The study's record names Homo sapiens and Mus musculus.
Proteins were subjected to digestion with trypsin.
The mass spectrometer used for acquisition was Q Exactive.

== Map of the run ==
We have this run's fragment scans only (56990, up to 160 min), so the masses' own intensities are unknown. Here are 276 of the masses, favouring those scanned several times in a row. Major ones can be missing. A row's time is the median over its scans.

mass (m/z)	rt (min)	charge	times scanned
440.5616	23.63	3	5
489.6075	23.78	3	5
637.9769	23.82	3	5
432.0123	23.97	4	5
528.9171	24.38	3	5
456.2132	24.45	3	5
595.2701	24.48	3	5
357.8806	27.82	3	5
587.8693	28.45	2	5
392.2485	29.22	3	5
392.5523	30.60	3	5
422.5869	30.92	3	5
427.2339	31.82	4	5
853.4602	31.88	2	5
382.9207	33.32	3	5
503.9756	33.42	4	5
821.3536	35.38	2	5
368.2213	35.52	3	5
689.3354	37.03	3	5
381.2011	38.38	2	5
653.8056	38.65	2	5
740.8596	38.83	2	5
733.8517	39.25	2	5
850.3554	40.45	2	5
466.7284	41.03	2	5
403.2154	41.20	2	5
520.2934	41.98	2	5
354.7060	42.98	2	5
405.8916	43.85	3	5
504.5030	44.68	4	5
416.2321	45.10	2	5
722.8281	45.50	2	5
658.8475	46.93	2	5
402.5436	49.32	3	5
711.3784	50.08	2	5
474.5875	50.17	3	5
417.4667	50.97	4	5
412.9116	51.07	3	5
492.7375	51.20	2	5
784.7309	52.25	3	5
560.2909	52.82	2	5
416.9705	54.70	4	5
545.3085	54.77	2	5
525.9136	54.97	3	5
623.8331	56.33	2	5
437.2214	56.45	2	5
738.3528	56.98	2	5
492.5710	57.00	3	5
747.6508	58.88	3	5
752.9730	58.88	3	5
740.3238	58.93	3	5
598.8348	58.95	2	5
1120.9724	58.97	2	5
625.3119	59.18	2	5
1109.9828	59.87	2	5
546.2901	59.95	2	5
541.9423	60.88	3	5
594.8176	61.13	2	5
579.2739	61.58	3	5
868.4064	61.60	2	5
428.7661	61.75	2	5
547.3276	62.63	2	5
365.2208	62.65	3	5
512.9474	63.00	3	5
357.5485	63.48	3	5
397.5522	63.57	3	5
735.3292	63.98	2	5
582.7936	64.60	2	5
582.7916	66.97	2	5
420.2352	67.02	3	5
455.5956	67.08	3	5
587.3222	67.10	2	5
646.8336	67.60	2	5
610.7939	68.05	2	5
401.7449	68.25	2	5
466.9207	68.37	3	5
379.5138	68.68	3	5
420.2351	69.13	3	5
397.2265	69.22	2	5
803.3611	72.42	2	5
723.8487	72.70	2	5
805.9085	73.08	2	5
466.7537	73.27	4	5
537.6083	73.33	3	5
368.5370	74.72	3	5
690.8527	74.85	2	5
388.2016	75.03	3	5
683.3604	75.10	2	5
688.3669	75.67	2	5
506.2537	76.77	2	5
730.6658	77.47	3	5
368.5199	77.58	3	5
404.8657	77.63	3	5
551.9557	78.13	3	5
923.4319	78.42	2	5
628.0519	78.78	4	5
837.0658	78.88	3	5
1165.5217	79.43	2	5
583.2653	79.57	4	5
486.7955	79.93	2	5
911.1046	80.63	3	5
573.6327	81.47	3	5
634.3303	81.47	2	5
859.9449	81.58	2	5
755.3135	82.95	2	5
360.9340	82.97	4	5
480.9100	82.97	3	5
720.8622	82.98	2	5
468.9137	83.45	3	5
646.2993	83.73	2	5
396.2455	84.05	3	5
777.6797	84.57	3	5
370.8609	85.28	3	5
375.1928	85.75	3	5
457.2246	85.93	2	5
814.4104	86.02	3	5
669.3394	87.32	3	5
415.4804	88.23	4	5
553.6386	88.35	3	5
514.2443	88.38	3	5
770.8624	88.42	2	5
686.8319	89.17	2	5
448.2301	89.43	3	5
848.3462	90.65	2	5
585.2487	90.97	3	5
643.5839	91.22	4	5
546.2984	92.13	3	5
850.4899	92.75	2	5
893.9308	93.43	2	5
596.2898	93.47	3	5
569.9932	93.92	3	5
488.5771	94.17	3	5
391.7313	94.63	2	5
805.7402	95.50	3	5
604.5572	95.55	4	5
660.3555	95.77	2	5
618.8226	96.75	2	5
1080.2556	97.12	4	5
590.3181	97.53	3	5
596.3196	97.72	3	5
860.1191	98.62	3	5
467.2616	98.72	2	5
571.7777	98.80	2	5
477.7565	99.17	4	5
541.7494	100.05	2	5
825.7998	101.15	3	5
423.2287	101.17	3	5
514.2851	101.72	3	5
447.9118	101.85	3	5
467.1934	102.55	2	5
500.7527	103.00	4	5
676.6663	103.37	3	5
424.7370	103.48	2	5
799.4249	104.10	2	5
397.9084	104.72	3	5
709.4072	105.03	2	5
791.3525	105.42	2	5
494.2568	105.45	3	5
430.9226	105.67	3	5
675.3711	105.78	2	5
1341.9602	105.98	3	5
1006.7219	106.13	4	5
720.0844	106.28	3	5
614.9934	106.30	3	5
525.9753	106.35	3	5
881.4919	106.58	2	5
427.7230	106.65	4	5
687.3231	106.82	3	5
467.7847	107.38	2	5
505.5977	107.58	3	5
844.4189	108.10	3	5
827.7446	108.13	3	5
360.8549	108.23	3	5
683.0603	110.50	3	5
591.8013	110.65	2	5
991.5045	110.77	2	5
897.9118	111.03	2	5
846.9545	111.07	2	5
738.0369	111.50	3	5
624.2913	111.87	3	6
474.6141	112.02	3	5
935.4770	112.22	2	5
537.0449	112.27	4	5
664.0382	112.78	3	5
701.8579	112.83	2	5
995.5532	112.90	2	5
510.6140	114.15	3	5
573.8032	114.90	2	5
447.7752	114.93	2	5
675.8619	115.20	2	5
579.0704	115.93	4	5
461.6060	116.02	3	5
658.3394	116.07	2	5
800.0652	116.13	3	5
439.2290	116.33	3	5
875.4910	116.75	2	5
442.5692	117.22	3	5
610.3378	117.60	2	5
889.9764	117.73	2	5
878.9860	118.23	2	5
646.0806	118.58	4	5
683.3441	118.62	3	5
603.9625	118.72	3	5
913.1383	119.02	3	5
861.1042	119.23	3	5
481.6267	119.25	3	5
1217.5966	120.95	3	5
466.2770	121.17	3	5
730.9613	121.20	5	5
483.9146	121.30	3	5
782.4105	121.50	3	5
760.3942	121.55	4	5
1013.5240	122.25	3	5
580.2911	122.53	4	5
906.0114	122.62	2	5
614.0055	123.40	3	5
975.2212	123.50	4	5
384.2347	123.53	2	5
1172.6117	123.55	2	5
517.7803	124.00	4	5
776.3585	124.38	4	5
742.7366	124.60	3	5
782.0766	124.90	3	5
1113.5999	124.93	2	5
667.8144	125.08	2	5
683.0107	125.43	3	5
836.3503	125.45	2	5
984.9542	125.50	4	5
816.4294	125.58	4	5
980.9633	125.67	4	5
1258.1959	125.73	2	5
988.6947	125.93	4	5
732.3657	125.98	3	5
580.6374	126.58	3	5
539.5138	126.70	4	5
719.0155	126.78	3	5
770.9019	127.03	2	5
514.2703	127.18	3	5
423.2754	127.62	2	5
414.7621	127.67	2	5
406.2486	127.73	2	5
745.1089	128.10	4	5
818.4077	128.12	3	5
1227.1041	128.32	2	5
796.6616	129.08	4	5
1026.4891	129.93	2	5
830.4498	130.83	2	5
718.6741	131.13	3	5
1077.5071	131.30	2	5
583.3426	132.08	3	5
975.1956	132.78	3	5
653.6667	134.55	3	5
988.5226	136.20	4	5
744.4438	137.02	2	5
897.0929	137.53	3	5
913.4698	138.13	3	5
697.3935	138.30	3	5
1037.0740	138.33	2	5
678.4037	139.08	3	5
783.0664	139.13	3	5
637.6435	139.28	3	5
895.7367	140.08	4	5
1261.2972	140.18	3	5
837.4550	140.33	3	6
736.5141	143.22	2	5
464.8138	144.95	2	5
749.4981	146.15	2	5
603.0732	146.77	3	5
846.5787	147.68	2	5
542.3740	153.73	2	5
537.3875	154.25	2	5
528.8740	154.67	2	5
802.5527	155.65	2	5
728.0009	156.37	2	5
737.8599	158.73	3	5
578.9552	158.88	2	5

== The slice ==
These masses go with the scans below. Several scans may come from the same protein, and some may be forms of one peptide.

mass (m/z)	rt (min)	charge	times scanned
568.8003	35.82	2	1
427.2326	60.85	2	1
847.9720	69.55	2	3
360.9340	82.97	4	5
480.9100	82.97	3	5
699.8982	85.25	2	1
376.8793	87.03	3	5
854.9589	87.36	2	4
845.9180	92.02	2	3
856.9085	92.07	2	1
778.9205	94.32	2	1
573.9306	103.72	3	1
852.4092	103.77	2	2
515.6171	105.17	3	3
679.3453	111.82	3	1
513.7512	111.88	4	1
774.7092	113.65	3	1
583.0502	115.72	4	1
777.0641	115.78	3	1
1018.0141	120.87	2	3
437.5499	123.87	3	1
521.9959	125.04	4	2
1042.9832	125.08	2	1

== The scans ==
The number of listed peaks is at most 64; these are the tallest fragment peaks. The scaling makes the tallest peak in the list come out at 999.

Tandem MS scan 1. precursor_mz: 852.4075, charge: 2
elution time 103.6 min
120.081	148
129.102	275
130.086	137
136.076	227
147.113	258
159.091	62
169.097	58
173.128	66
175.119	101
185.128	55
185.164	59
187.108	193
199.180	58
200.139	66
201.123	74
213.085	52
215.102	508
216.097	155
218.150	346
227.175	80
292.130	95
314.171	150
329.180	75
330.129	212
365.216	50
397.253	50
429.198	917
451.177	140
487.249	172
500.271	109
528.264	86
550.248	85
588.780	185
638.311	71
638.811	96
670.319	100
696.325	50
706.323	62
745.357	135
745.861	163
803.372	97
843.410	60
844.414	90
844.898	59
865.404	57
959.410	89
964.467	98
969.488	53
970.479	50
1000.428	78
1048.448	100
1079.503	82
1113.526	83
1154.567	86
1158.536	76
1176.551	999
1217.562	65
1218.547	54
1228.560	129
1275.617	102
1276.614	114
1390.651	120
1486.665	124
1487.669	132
Ions assigned: no assignments
Peptide: no reliable match

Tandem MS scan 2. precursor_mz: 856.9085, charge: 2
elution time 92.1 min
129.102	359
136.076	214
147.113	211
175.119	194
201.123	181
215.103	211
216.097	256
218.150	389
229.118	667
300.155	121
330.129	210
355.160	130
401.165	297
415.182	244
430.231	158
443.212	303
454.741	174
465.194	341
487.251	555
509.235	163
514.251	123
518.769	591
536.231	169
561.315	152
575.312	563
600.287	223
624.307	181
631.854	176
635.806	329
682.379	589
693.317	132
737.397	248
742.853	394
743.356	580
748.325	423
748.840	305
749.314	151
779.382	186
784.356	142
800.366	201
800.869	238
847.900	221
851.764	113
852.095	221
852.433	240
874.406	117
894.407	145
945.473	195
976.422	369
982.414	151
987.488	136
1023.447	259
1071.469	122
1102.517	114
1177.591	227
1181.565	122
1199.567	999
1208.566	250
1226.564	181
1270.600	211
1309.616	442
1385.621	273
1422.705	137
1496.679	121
Ions assigned: no assignments
Peptide: unidentified

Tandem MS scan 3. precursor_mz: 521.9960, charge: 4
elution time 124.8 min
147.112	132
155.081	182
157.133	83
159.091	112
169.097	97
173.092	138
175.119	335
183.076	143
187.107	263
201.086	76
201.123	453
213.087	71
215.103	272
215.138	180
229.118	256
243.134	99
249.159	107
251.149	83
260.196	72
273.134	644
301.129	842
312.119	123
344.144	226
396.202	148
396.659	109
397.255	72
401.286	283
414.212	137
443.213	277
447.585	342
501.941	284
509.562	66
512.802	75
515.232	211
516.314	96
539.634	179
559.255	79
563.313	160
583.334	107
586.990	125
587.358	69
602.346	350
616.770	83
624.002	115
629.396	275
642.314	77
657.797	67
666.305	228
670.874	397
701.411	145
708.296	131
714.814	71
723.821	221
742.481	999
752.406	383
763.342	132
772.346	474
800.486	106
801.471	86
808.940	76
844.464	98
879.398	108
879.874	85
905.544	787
Ions assigned: 147.112 is y1, 260.196 is y2, 397.255 is y3, 583.334 is y4, 616.770 is y10(2+), 666.305 is y11(2+), 723.821 is y12(2+), 772.346 is y13(2+), 515.232 is y13(3+), 879.398 is y15(2+), 215.103 is b2, 443.213 is b4, 657.797 is y11-NH3(2+), 714.814 is y12-H2O(2+), 763.342 is y13-H2O(2+), 187.107 is a2, 344.144 is internal DID, 159.091 is imm(W)
Peptide: VDIDVPDVDVQGPDWHLK, carrying a calcium ion in place of two protons (+37.947 Da) at an undetermined site
Match confidence: highly likely
From: Neuroblast differentiation-associated protein AHNAK (AHNAK, Q09666)

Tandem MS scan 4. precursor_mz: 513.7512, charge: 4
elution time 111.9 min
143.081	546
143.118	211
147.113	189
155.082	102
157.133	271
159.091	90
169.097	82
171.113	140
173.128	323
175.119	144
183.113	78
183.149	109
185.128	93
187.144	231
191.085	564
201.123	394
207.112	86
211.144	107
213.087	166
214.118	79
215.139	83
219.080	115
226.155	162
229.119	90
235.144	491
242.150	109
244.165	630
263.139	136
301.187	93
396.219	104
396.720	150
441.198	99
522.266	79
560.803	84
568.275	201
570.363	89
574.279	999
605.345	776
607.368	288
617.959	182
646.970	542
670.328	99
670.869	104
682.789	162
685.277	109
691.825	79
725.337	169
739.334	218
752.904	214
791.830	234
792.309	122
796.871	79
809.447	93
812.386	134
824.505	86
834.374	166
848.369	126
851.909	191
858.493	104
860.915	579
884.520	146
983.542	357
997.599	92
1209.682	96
Ions assigned: 147.113 is y1, 244.165 is y2, 570.363 is y5, 812.386 is y15(2+), 860.915 is y16(2+), 574.279 is y16(3+), 617.959 is y17(3+), 646.970 is y18(3+), 201.123 is b2, 848.369 is b16(2+), 226.155 is y2-H2O, 851.909 is y16-H2O(2+), 183.113 is b2-H2O, 173.128 is a2
Peptide: ISMPGFKGEGPEVDVNLPK plus a calcium ion in place of two protons (+37.947 Da), site not determined
Match confidence: about even
From: Neuroblast differentiation-associated protein AHNAK (AHNAK, Q09666), if the peptide is right

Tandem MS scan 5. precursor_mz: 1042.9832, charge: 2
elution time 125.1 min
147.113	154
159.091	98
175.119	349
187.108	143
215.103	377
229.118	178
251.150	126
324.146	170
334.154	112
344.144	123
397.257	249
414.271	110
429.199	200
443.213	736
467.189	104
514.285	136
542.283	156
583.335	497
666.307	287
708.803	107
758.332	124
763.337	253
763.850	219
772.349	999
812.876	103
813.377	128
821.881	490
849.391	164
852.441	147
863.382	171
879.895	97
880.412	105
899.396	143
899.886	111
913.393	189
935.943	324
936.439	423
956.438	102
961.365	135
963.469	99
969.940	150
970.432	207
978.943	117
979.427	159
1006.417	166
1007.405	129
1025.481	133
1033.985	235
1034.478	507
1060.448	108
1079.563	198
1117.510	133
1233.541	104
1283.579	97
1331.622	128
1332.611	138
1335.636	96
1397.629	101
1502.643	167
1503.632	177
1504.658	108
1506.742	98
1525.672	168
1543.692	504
The same neutral mass as scan 3, in a different charge state and at about the same time. Recurring here: scan 3's b2, b4, y1, y3, y4, y11(2+) and y13(2+).
Ions assigned: 147.113 is y1, 397.257 is y3, 583.335 is y4, 852.441 is y7, 1079.563 is y9, 1331.622 is y11, 666.307 is y11(2+), 1543.692 is y13, 772.349 is y13(2+), 821.881 is y14(2+), 935.943 is y16(2+), 215.103 is b2, 443.213 is b4, 542.283 is b5, 1006.417 is b9, 1233.541 is b11, 1502.643 is b14, 913.393 is b16(2+), 969.940 is b17(2+), 963.469 is y8-NH3, 1525.672 is y13-H2O, 763.337 is y13-H2O(2+), 812.876 is y14-H2O(2+), 813.377 is y14-NH3(2+), 187.108 is a2, 1033.985 is precursor-H2O(2+), 1034.478 is precursor-NH3(2+), 229.118 is internal DI, 251.150 is internal HL, 324.146 is internal WH, 344.144 is internal DID, 159.091 is imm(W), 936.439 is y16(2+) iso1
Peptide: VDIDVPDVDVQGPDWHLK and a calcium ion in place of two protons (+37.947 Da), position not fixed by the fragments
Match confidence: highly likely
From: Neuroblast differentiation-associated protein AHNAK (AHNAK, Q09666)

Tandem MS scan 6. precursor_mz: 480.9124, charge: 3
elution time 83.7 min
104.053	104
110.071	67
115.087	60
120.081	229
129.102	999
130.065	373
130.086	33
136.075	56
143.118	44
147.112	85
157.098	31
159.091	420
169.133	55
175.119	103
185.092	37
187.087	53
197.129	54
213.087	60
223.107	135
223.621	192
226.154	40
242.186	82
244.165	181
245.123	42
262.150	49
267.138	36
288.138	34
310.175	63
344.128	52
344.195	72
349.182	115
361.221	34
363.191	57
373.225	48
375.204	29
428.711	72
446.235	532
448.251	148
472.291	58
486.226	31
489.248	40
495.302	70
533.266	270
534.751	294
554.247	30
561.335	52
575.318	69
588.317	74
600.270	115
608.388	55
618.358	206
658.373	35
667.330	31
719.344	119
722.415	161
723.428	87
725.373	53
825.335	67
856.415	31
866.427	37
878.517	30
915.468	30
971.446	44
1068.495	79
Ions assigned: 147.112 is y1, 244.165 is y2, 375.204 is y3, 489.248 is y4, 588.317 is y5, 725.373 is y6, 363.191 is y6(2+), 856.415 is y7, 428.711 is y7(2+), 971.446 is y8, 486.226 is y8(2+), 1068.495 is y9, 534.751 is y9(2+), 600.270 is y10(2+), 242.186 is b2, 373.225 is b3, 129.102 is y1-H2O, 130.086 is y1-NH3, 226.154 is y2-H2O, 344.128 is internal MPD, 104.053 is imm(M), 110.071 is imm(H)
Peptide: LKMPDMHVNMPK
Match confidence: almost certain
From: Neuroblast differentiation-associated protein AHNAK (AHNAK, Q09666)

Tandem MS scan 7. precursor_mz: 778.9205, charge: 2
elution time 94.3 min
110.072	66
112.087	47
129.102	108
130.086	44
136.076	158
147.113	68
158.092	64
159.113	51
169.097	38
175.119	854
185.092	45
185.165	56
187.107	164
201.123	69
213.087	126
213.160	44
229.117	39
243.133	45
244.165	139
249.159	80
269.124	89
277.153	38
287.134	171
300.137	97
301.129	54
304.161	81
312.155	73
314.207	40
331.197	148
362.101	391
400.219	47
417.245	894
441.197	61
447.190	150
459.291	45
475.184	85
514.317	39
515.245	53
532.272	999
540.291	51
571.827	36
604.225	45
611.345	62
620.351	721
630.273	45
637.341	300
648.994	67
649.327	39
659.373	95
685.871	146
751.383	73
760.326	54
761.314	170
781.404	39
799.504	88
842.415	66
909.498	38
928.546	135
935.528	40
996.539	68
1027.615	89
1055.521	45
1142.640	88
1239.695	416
Ions assigned: 147.113 is y1, 244.165 is y2, 331.197 is y3, 459.291 is y4, 799.504 is y7, 928.546 is y8, 1027.615 is y9, 1142.640 is y10, 571.827 is y10(2+), 1239.695 is y11, 620.351 is y11(2+), 685.871 is y12(2+), 187.107 is b2, 129.102 is y1-H2O, 130.086 is y1-NH3, 611.345 is y11-H2O(2+), 169.097 is b2-H2O, 300.137 is b3-H2O, 159.113 is a2, 312.155 is internal PDV, 441.197 is internal PDVE
Peptide: VSMPDVELNLKSPK
Match confidence: almost certain
From: Neuroblast differentiation-associated protein AHNAK (AHNAK, Q09666)

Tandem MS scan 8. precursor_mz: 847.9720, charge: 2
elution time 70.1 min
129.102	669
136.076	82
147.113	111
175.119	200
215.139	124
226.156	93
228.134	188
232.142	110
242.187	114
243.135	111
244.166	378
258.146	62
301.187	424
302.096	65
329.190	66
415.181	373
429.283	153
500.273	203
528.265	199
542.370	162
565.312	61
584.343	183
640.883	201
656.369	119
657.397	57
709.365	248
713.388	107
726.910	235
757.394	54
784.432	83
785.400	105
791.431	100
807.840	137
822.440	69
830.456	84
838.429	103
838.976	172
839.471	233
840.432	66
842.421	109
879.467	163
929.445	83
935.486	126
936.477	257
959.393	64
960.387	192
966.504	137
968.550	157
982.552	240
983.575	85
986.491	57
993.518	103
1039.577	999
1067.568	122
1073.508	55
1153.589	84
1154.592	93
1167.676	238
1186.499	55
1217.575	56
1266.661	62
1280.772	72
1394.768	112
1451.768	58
Ions assigned: 147.113 is y1, 244.166 is y2, 301.187 is y3, 429.283 is y4, 542.370 is y5, 657.397 is y6, 982.552 is y9, 1039.577 is y10, 1167.676 is y11, 584.343 is y11(2+), 1280.772 is y12, 640.883 is y12(2+), 726.910 is y14(2+), 791.431 is y15(2+), 243.135 is b2, 415.181 is b4, 528.265 is b5, 656.369 is b6, 713.388 is b7, 1153.589 is b11, 1266.661 is b12, 1394.768 is b13, 1451.768 is b14, 129.102 is y1-H2O, 226.156 is y2-H2O, 215.139 is a2, 500.273 is a5, 838.976 is precursor-H2O(2+), 839.471 is precursor-NH3(2+), 242.187 is internal LK, 302.096 is internal EGD, 1154.592 is b11 iso1
Peptide: LEGDLKGPEVDIKGPK
Match confidence: almost certain
From: Neuroblast differentiation-associated protein AHNAK (AHNAK, Q09666)

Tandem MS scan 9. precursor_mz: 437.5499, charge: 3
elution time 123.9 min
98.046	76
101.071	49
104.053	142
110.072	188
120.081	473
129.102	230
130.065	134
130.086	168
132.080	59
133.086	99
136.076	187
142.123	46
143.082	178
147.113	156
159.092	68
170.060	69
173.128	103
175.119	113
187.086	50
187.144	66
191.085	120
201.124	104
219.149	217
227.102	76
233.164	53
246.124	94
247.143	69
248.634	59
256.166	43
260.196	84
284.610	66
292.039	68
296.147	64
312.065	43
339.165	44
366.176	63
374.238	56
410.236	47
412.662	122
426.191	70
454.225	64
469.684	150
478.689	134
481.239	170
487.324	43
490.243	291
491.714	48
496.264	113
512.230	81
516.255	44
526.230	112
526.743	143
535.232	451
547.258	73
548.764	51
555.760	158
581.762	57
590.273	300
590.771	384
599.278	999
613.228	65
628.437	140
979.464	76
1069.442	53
Ions assigned: 147.113 is y1, 260.196 is y2, 374.238 is y3, 487.324 is y4, 490.243 is y8(2+), 555.760 is y9(2+), 599.278 is y10(2+), 201.124 is b2, 129.102 is y1-H2O, 130.086 is y1-NH3, 481.239 is y8-H2O(2+), 590.273 is y10-H2O(2+), 590.771 is y10-NH3(2+), 173.128 is a2, 104.053 is imm(M)
Peptide: ISMPEIDLNLK + a calcium ion in place of two protons (+37.947 Da) (site open)
Match confidence: highly likely
From: Neuroblast differentiation-associated protein AHNAK (AHNAK, Q09666)

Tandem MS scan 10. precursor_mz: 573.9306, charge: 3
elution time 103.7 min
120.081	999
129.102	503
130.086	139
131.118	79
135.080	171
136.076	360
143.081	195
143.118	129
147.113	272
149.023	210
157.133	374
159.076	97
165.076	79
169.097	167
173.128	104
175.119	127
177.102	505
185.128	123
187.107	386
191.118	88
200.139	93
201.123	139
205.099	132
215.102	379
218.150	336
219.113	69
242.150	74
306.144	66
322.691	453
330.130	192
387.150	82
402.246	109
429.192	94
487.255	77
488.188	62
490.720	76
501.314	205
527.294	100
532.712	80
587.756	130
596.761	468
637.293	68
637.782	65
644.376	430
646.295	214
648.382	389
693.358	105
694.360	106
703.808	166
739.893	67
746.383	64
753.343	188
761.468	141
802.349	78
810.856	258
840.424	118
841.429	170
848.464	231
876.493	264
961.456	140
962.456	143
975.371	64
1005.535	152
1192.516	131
Ions assigned: 147.113 is y1, 218.150 is y2, 487.255 is y5, 1192.516 is y11, 596.761 is y11(2+), 646.295 is y12(2+), 703.808 is y13(2+), 753.343 is y14(2+), 810.856 is y15(2+), 215.102 is b2, 129.102 is y1-H2O, 130.086 is y1-NH3, 200.139 is y2-H2O, 201.123 is y2-NH3, 587.756 is y11-H2O(2+), 637.293 is y12-H2O(2+), 637.782 is y12-NH3(2+), 802.349 is y15-NH3(2+), 187.107 is a2, 330.130 is internal DVD
Peptide: VDVDVPDVNIEGPDAK, carrying a calcium ion in place of two protons (+37.947 Da) at an undetermined site
Match confidence: highly likely
From: Neuroblast differentiation-associated protein AHNAK (AHNAK, Q09666)

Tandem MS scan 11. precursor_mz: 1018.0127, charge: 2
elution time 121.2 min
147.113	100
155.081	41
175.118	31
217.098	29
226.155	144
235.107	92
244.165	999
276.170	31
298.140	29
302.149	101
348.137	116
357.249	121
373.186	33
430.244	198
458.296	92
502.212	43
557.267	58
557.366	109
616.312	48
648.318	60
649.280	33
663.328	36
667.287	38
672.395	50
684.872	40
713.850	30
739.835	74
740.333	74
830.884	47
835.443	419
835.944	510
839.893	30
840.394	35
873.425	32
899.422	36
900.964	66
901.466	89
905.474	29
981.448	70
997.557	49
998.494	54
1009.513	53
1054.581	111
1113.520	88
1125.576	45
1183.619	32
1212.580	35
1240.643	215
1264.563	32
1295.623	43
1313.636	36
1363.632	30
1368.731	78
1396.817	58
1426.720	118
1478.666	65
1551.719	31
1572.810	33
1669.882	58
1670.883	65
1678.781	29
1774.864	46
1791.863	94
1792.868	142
Ions assigned: 147.113 is y1, 244.165 is y2, 357.249 is y3, 458.296 is y4, 557.366 is y5, 672.395 is y6, 997.557 is y9, 1054.581 is y10, 1183.619 is y11, 1240.643 is y12, 1368.731 is y13, 684.872 is y13(2+), 1669.882 is y16, 835.443 is y16(2+), 900.964 is y17(2+), 235.107 is b2, 667.287 is b6, 981.448 is b9, 1264.563 is b12, 1363.632 is b13, 1478.666 is b14, 739.835 is b14(2+), 1678.781 is b16, 839.893 is b16(2+), 1791.863 is b17, 226.155 is y2-H2O, 217.098 is b2-H2O, 348.137 is b3-H2O, 502.212 is b5-H2O, 649.280 is b6-H2O, 830.884 is b16-H2O(2+), 155.081 is internal PG, 276.170 is internal FK, 302.149 is internal PGF, 430.244 is internal PGFK, 616.312 is internal PGFKGE, 740.333 is b14(2+) iso1, 835.944 is y16(2+) iso1, 840.394 is b16(2+) iso1, 901.466 is y17(2+) iso1, 1670.883 is y16 iso1, 1792.868 is b17 iso1
Peptide: FSMPGFKGEGPEVDVTLPK
Match confidence: almost certain
From: Neuroblast differentiation-associated protein AHNAK (AHNAK, Q09666)

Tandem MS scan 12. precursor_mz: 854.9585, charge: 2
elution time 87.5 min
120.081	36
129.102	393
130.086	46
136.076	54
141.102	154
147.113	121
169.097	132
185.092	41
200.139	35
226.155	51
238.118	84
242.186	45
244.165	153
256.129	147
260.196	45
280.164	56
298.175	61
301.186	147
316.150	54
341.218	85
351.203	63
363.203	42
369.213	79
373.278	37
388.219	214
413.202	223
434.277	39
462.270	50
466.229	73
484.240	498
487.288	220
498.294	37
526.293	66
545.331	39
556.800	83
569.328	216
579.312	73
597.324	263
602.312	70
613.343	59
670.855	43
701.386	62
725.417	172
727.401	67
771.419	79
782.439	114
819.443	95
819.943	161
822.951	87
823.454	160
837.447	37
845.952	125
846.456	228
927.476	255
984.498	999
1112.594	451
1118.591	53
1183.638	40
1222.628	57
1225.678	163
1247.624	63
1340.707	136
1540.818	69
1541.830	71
Ions assigned: 147.113 is y1, 244.165 is y2, 301.186 is y3, 388.219 is y4, 487.288 is y5, 602.312 is y6, 701.386 is y7, 927.476 is y9, 984.498 is y10, 1112.594 is y11, 556.800 is y11(2+), 1225.678 is y12, 613.343 is y12(2+), 1340.707 is y13, 670.855 is y13(2+), 727.401 is y14(2+), 1540.818 is y15, 819.443 is y16(2+), 169.097 is b2, 256.129 is b3, 369.213 is b4, 484.240 is b5, 597.324 is b6, 725.417 is b7, 782.439 is b8, 1222.628 is b12, 129.102 is y1-H2O, 130.086 is y1-NH3, 226.155 is y2-H2O, 238.118 is b3-H2O, 351.203 is b4-H2O, 466.229 is b5-H2O, 579.312 is b6-H2O, 141.102 is a2, 341.218 is a4, 569.328 is a6, 845.952 is precursor-H2O(2+), 185.092 is internal PS, 242.186 is internal IK, 280.164 is internal PSL-H2O, 298.175 is internal PSL, 316.150 is internal SLD, 413.202 is internal PSLD, 819.943 is y16(2+) iso1, 846.456 is precursor-H2O(2+) iso1, 1541.830 is y15 iso1
Peptide: APSLDIKGPEVDVSGPK
Match confidence: almost certain
From: Neuroblast differentiation-associated protein AHNAK (AHNAK, Q09666)

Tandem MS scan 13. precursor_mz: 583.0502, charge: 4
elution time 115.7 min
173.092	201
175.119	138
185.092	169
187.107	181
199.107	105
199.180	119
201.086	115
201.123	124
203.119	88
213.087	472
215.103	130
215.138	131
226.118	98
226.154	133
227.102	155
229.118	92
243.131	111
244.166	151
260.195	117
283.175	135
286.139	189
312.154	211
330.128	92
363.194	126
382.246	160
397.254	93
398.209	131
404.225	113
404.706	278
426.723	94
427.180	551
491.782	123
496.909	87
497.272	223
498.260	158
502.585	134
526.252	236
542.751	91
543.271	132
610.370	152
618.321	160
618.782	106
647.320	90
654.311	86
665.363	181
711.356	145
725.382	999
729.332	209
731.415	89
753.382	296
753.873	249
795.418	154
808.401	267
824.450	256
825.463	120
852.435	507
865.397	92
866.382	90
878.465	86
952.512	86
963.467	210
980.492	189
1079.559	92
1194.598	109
Against scan 5, this peptide measures about 244.22 Da heavier. Shared peaks include scan 5's y3, y7 and y9.
Ions assigned: 260.195 is y2, 397.254 is y3, 795.418 is y6, 398.209 is y6(2+), 852.435 is y7, 426.723 is y7(2+), 980.492 is y8, 1079.559 is y9, 1194.598 is y10, 753.382 is y13(2+), 502.585 is y13(3+), 283.175 is b3, 382.246 is b4, 497.272 is b5, 725.382 is b7, 363.194 is b7(2+), 824.450 is b8, 963.467 is y8-NH3, 312.154 is internal DVP, 330.128 is internal DVD, 427.180 is internal DVPD, 526.252 is internal PDVDV, 654.311 is internal PDVDVQ
Peptide: GPKVDIDVPDVDVQGPDWHLK
Match confidence: almost certain
From: Neuroblast differentiation-associated protein AHNAK (AHNAK, Q09666)

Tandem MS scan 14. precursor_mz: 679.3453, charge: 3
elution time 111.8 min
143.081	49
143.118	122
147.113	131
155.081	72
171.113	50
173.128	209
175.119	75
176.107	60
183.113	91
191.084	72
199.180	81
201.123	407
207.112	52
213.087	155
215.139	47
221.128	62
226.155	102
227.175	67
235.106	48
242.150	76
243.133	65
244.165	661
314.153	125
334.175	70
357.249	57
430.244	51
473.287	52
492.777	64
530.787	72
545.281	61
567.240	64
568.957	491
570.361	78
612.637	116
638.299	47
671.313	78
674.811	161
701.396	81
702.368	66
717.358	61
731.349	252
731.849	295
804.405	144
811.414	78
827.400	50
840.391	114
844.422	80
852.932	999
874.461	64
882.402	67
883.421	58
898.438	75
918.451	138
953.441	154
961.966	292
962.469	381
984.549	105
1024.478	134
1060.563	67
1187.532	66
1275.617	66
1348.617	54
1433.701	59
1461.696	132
Ions assigned: 147.113 is y1, 244.165 is y2, 357.249 is y3, 570.361 is y5, 545.281 is y10(2+), 1275.617 is y12, 804.405 is y15(2+), 852.932 is y16(2+), 568.957 is y16(3+), 918.451 is y17(2+), 612.637 is y17(3+), 961.966 is y18(2+), 201.123 is b2, 840.391 is b16(2+), 226.155 is y2-H2O, 844.422 is y16-NH3(2+), 183.113 is b2-H2O, 314.153 is b3-H2O, 173.128 is a2, 155.081 is internal PG, 430.244 is internal PGFK, 962.469 is y18(2+) iso1
Peptide: ISMPGFKGEGPEVDVNLPK plus a sodium ion in place of a proton (+21.982 Da), site not determined
Match confidence: highly likely
From: Neuroblast differentiation-associated protein AHNAK (AHNAK, Q09666)

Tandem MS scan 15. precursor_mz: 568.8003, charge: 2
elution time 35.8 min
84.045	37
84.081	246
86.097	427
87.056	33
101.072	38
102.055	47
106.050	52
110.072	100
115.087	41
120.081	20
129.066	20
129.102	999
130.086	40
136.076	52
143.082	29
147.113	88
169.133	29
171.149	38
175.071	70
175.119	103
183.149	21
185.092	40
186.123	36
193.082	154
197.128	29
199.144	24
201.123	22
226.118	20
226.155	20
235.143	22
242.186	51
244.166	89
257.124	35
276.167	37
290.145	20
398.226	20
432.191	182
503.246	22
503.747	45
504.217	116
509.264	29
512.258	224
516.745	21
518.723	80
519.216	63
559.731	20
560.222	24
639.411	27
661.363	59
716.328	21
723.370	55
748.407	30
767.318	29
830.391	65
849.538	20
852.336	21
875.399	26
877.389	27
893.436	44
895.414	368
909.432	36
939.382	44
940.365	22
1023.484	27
Ions assigned: 147.113 is y1, 244.166 is y2, 723.370 is y7, 895.414 is y9, 512.258 is y10(2+), 242.186 is b2, 893.436 is b9, 129.102 is y1-H2O, 130.086 is y1-NH3, 226.155 is y2-H2O, 235.143 is y5-H2O(2+), 503.747 is y10-NH3(2+), 84.081 is imm(K-NH3), 86.097 is imm(L/I)
Peptide: LKGDVDVSGPK plus a sodium ion in place of a proton (+21.982 Da), site not determined
Match confidence: highly likely
From: Neuroblast differentiation-associated protein AHNAK (AHNAK, Q09666)

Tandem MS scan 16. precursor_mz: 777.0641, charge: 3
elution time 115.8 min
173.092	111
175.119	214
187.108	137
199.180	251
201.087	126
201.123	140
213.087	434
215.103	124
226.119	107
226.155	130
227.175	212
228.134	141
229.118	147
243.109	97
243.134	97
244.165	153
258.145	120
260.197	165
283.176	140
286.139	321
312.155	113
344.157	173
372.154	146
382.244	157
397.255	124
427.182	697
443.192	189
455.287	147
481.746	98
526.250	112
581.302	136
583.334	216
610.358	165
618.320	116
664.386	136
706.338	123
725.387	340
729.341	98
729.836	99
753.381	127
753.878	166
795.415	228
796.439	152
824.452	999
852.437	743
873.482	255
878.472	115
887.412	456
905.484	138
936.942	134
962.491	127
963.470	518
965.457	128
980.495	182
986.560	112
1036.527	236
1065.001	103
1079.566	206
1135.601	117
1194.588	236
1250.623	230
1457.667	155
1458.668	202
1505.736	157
Same neutral mass as scan 13, in a different charge state and at about the same time. The peaks in common include that scan's y2, y3, y6, y7, y8, y9, y10 and y13(2+).
Ions assigned: 260.197 is y2, 397.255 is y3, 583.334 is y4, 795.415 is y6, 852.437 is y7, 980.495 is y8, 1079.566 is y9, 1194.588 is y10, 1505.736 is y13, 753.381 is y13(2+), 283.176 is b3, 382.244 is b4, 610.358 is b6, 725.387 is b7, 824.452 is b8, 1036.527 is b10, 1135.601 is b11, 1250.623 is b12, 962.491 is y8-H2O, 963.470 is y8-NH3, 481.746 is y8-H2O(2+), 187.108 is internal VD-CO, 201.123 is internal DI-CO, 213.087 is internal PD, 215.103 is internal VD, 226.155 is internal PK, 228.134 is internal VQ, 229.118 is internal DI, 312.155 is internal DVP, 427.182 is internal DVPD, 526.250 is internal PDVDV, 753.878 is y13(2+) iso1
Peptide: GPKVDIDVPDVDVQGPDWHLK
Match confidence: almost certain
From: Neuroblast differentiation-associated protein AHNAK (AHNAK, Q09666)

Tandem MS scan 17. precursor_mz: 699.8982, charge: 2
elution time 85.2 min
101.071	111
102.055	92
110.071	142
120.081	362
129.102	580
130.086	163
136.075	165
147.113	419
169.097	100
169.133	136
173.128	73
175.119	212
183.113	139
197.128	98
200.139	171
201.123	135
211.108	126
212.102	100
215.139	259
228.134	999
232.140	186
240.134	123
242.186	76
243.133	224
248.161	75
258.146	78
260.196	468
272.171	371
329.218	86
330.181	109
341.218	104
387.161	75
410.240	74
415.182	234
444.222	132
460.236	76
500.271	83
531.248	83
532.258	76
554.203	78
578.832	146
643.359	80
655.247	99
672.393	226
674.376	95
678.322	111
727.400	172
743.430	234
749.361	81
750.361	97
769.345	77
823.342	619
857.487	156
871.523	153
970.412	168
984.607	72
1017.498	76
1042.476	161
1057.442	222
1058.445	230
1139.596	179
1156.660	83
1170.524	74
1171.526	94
Ions assigned: 147.113 is y1, 260.196 is y2, 672.393 is y6, 743.430 is y7, 871.523 is y8, 984.607 is y9, 1156.660 is y11, 578.832 is y11(2+), 643.359 is y12(2+), 243.133 is b2, 415.182 is b4, 727.400 is b7, 1139.596 is b11, 129.102 is y1-H2O, 130.086 is y1-NH3, 242.186 is y2-H2O, 215.139 is a2, 102.055 is imm(E)
Peptide: LEGDIKAPSLDIK
Match confidence: almost certain
From: Neuroblast differentiation-associated protein AHNAK (AHNAK, Q09666)

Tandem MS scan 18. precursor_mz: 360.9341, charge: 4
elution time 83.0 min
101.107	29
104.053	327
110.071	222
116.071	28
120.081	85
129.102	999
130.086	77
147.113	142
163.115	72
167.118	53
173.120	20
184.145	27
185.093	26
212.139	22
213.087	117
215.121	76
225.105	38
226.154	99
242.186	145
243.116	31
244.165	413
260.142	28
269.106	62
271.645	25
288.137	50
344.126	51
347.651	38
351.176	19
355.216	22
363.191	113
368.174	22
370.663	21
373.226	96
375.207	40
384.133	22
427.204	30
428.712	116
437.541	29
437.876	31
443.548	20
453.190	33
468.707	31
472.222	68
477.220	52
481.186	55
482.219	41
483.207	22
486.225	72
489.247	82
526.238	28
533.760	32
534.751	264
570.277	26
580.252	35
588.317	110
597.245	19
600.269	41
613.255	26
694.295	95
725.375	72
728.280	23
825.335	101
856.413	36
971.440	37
The same neutral mass as scan 6, at another charge. Recurring here: scan 6's y6, y6(2+), y7, y7(2+), y8, y8(2+), y9(2+) and y10(2+).
Ions assigned: 147.113 is y1, 244.165 is y2, 375.207 is y3, 489.247 is y4, 588.317 is y5, 725.375 is y6, 363.191 is y6(2+), 856.413 is y7, 428.712 is y7(2+), 971.440 is y8, 486.225 is y8(2+), 534.751 is y9(2+), 600.269 is y10(2+), 242.186 is b2, 373.226 is b3, 427.204 is b7(2+), 533.760 is b9(2+), 129.102 is y1-H2O, 130.086 is y1-NH3, 226.154 is y2-H2O, 472.222 is y4-NH3, 477.220 is y8-H2O(2+), 526.238 is y9-NH3(2+), 355.216 is b3-H2O, 185.093 is internal PD-CO, 213.087 is internal PD, 260.142 is internal KM, 269.106 is internal MH, 344.126 is internal MPD, 351.176 is internal HVN, 368.174 is internal MHV, 384.133 is internal DMH, 481.186 is internal PDMH, 482.219 is internal MHVN, 580.252 is internal PDMHV, 694.295 is internal PDMHVN, 101.107 is imm(K), 104.053 is imm(M), 110.071 is imm(H)
Peptide: LKMPDMHVNMPK
Match confidence: almost certain
From: Neuroblast differentiation-associated protein AHNAK (AHNAK, Q09666)

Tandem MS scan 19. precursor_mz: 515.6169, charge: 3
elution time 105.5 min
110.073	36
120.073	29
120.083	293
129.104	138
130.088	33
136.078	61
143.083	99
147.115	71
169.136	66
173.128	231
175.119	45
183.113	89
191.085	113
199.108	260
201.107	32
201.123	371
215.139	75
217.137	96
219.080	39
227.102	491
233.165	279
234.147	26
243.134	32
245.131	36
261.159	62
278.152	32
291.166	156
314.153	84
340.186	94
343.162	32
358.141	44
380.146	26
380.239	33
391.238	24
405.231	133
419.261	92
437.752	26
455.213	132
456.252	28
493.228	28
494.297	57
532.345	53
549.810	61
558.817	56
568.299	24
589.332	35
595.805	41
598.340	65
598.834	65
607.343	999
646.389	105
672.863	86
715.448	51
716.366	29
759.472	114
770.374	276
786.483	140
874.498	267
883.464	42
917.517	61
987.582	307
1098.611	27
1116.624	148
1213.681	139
Compared with scan 9, the neutral mass is about 234.20 Da heavier. Shared peaks include scan 9's b2 and y1. Shifted by that mass, divided by the ion's charge: scan 9's y8(2+) to 607.343 (y11(2+) here), y9(2+) to 672.863 (y12(2+) here).
Ions assigned: 147.115 is y1, 234.147 is y2, 291.166 is y3, 419.261 is y4, 532.345 is y5, 646.389 is y6, 759.472 is y7, 380.239 is y7(2+), 874.498 is y8, 437.752 is y8(2+), 987.582 is y9, 494.297 is y9(2+), 1116.624 is y10, 558.817 is y10(2+), 1213.681 is y11, 607.343 is y11(2+), 405.231 is y11(3+), 672.863 is y12(2+), 201.123 is b2, 130.088 is y1-NH3, 1098.611 is y10-H2O, 549.810 is y10-H2O(2+), 598.340 is y11-H2O(2+), 598.834 is y11-NH3(2+), 183.113 is b2-H2O, 314.153 is b3-H2O, 173.128 is a2, 191.085 is internal SM-CO, 199.108 is internal PE-CO, 215.139 is internal EI-CO, 219.080 is internal SM, 227.102 is internal PE, 243.134 is internal EI, 340.186 is internal PEI, 343.162 is internal DLN, 358.141 is internal MPE, 455.213 is internal PEID, 568.299 is internal PEIDL
Peptide: ISMPEIDLNLKGSK
Match confidence: almost certain
From: Neuroblast differentiation-associated protein AHNAK (AHNAK, Q09666)

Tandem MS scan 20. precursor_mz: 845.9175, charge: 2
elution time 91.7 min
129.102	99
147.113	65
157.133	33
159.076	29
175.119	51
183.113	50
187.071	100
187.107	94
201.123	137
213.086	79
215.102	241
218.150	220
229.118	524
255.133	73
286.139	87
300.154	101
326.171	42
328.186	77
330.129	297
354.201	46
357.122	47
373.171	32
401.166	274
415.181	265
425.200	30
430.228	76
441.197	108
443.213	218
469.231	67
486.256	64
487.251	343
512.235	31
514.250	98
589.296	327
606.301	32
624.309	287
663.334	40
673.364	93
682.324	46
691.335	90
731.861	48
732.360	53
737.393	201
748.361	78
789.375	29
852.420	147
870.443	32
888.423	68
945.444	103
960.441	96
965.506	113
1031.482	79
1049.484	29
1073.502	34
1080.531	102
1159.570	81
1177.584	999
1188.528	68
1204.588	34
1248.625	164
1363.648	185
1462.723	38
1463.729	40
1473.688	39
Ions assigned: 147.113 is y1, 218.150 is y2, 430.228 is y4, 487.251 is y5, 624.309 is y6, 737.393 is y7, 852.420 is y8, 965.506 is y9, 1080.531 is y10, 1177.584 is y11, 589.296 is y11(2+), 1248.625 is y12, 1363.648 is y13, 682.324 is y13(2+), 1462.723 is y14, 731.861 is y14(2+), 789.375 is y15(2+), 229.118 is b2, 328.186 is b3, 443.213 is b4, 514.250 is b5, 1204.588 is b11, 1473.688 is b14, 129.102 is y1-H2O, 606.301 is y6-H2O, 1159.570 is y11-H2O, 425.200 is b4-H2O, 201.123 is a2, 486.256 is a5, 159.076 is internal DA-CO, 187.071 is internal DA, 187.107 is internal DV-CO, 213.086 is internal PD, 215.102 is internal DV, 286.139 is internal VDA, 326.171 is internal PDI, 330.129 is internal DVD, 401.166 is internal DVDA, 441.197 is internal PDID, 732.360 is y14(2+) iso1, 1463.729 is y14 iso1
Peptide: IDVDAPDIDIHGPDAK
Match confidence: almost certain
From: Neuroblast differentiation-associated protein AHNAK (AHNAK, Q09666)

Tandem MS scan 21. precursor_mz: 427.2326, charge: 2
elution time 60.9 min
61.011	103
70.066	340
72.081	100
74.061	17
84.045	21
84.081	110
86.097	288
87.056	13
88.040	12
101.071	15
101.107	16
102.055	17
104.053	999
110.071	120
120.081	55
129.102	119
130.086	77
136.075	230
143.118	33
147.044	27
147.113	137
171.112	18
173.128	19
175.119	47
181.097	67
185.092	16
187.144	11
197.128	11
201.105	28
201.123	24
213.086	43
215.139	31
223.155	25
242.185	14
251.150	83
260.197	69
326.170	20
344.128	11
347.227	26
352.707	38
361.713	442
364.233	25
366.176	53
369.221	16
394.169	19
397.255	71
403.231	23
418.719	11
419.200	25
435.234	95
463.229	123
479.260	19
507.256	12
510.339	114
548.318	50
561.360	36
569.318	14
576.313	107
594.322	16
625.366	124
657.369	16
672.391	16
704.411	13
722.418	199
Ions assigned: 147.113 is y1, 260.197 is y2, 397.255 is y3, 510.339 is y4, 625.366 is y5, 722.418 is y6, 361.713 is y6(2+), 344.128 is b3, 129.102 is y1-H2O, 130.086 is y1-NH3, 242.185 is y2-H2O, 704.411 is y6-H2O, 352.707 is y6-H2O(2+), 201.105 is a2, 418.719 is precursor-NH3(2+), 185.092 is internal PD-CO, 213.086 is internal PD, 223.155 is internal LH-CO, 251.150 is internal LH, 326.170 is internal PDL, 364.233 is internal LHL, 366.176 is internal DLH, 463.229 is internal PDLH, 479.260 is internal DLHL, 576.313 is internal PDLHL, 70.066 is imm(P), 84.081 is imm(K-NH3), 86.097 is imm(L/I), 88.040 is imm(D), 101.107 is imm(K), 104.053 is imm(M), 110.071 is imm(H)
Peptide: MPDLHLK
Match confidence: almost certain
From: Neuroblast differentiation-associated protein AHNAK (AHNAK, Q09666)

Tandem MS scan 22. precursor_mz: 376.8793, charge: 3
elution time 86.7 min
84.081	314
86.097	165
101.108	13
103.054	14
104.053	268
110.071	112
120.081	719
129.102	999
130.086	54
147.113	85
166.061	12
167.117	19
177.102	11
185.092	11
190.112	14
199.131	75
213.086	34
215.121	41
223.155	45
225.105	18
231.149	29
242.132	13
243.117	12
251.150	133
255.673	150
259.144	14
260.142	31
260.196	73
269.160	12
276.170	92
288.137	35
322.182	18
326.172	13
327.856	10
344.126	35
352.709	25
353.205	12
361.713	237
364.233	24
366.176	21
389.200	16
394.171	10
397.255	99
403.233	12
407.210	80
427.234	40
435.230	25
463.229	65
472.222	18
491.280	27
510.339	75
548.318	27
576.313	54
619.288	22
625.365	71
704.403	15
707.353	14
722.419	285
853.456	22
Against scan 21, this peptide measures about 275.17 Da heavier. Recurring here: scan 21's y1, y2, y3, y4, y5, y6 and y6(2+). Moved by the same mass: that scan's b3 to 619.288 (b5 here).
Ions assigned: 147.113 is y1, 260.196 is y2, 397.255 is y3, 199.131 is y3(2+), 510.339 is y4, 255.673 is y4(2+), 625.365 is y5, 722.419 is y6, 361.713 is y6(2+), 853.456 is y7, 427.234 is y7(2+), 491.280 is y8(2+), 327.856 is y8(3+), 276.170 is b2, 407.210 is b3, 619.288 is b5, 129.102 is y1-H2O, 130.086 is y1-NH3, 704.403 is y6-H2O, 352.709 is y6-H2O(2+), 259.144 is b2-NH3, 389.200 is b3-H2O, 185.092 is internal PD-CO, 213.086 is internal PD, 223.155 is internal LH-CO, 251.150 is internal LH, 260.142 is internal KM, 326.172 is internal PDL, 344.126 is internal MPD, 364.233 is internal LHL, 366.176 is internal DLH, 463.229 is internal PDLH, 472.222 is internal KMPD, 576.313 is internal PDLHL, 84.081 is imm(K-NH3), 86.097 is imm(L/I), 101.108 is imm(K), 104.053 is imm(M), 110.071 is imm(H), 120.081 is imm(F)
Peptide: FKMPDLHLK
Match confidence: almost certain
From: Neuroblast differentiation-associated protein AHNAK (AHNAK, Q09666)

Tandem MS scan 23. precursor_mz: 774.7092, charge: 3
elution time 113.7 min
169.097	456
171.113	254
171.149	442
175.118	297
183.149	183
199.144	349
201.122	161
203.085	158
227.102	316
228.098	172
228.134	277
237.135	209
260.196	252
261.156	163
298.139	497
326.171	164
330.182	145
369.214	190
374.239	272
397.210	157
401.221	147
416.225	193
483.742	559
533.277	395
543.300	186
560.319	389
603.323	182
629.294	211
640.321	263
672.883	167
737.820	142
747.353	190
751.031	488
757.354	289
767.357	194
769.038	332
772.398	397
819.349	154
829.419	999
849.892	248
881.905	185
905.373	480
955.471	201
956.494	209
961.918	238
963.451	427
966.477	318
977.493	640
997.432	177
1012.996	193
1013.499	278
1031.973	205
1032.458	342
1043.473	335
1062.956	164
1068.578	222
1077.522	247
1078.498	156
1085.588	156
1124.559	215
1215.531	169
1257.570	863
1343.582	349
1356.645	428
Ions assigned: 260.196 is y2, 374.239 is y3, 560.319 is y4, 772.398 is y6, 829.419 is y7, 966.477 is y8, 483.742 is y8(2+), 533.277 is y9(2+), 640.321 is y11(2+), 757.354 is y13(2+), 849.892 is y15(2+), 963.451 is y17(2+), 1012.996 is y18(2+), 1077.522 is y19(2+), 751.031 is y20(3+), 169.097 is b2, 298.139 is b3, 397.210 is b4, 1043.473 is b10, 1257.570 is b12, 1356.645 is b13, 747.353 is b14(2+), 881.905 is b17(2+), 1031.973 is b19(2+), 767.357 is b15-NH3(2+), 369.214 is a4, 769.038 is precursor-NH3(3+), 227.102 is internal PE, 228.134 is internal NL, 237.135 is internal VH, 326.171 is internal PEV, 1013.499 is y18(2+) iso1
Peptide: APEVNLNAPDVDVHGPDWNLK + a sodium ion in place of a proton (+21.982 Da) (site open)
Match confidence: highly likely
From: Neuroblast differentiation-associated protein AHNAK (AHNAK, Q09666)

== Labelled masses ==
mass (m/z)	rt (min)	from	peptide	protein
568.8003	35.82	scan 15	LKGDVDVSGPK plus a sodium ion in place of a proton (+21.982 Da), site not determined	AHNAK
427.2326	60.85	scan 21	MPDLHLK	AHNAK
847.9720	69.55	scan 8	LEGDLKGPEVDIKGPK	AHNAK
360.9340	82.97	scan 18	LKMPDMHVNMPK	AHNAK
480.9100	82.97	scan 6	LKMPDMHVNMPK	AHNAK
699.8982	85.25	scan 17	LEGDIKAPSLDIK	AHNAK
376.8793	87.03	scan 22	FKMPDLHLK	AHNAK
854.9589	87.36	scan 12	APSLDIKGPEVDVSGPK	AHNAK
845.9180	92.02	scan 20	IDVDAPDIDIHGPDAK	AHNAK
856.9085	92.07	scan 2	unlabelled	-
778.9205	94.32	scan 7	VSMPDVELNLKSPK	AHNAK
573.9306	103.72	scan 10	VDVDVPDVNIEGPDAK plus a calcium ion in place of two protons (+37.947 Da), site not determined	AHNAK
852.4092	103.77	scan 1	unlabelled	-
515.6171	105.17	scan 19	ISMPEIDLNLKGSK	AHNAK
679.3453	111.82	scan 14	ISMPGFKGEGPEVDVNLPK with a sodium ion in place of a proton (+21.982 Da); the site is not settled	AHNAK
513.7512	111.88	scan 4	ISMPGFKGEGPEVDVNLPK, carrying a calcium ion in place of two protons (+37.947 Da) at an undetermined site (only a guess)	AHNAK, if the peptide is right
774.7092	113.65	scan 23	APEVNLNAPDVDVHGPDWNLK with a sodium ion in place of a proton (+21.982 Da); the site is not settled	AHNAK
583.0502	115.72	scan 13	GPKVDIDVPDVDVQGPDWHLK	AHNAK
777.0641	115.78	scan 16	GPKVDIDVPDVDVQGPDWHLK	AHNAK
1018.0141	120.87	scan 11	FSMPGFKGEGPEVDVTLPK	AHNAK
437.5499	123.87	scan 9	ISMPEIDLNLK with a calcium ion in place of two protons (+37.947 Da) (unlocalised)	AHNAK
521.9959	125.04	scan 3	VDIDVPDVDVQGPDWHLK with a calcium ion in place of two protons (+37.947 Da); the site is not settled	AHNAK
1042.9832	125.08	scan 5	VDIDVPDVDVQGPDWHLK with a calcium ion in place of two protons (+37.947 Da) (unlocalised)	AHNAK

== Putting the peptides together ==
- Scans 3, 5, 6, 7, 8, 9, 10, 11, 12, 13, 14, 15, 16, 17, 18, 19, 20, 21, 22 and 23: 17 peptides of Neuroblast differentiation-associated protein AHNAK (AHNAK, Q09666). These scans cover residues 3158-3176, 3186-3201, 3260-3275, 3281-3340, 3415-3428, 3453-3473, 3568-3583, 3610-3628, 4117-4125 and 4167-4187 of its 5890 residues. Scan 4 may belong here too.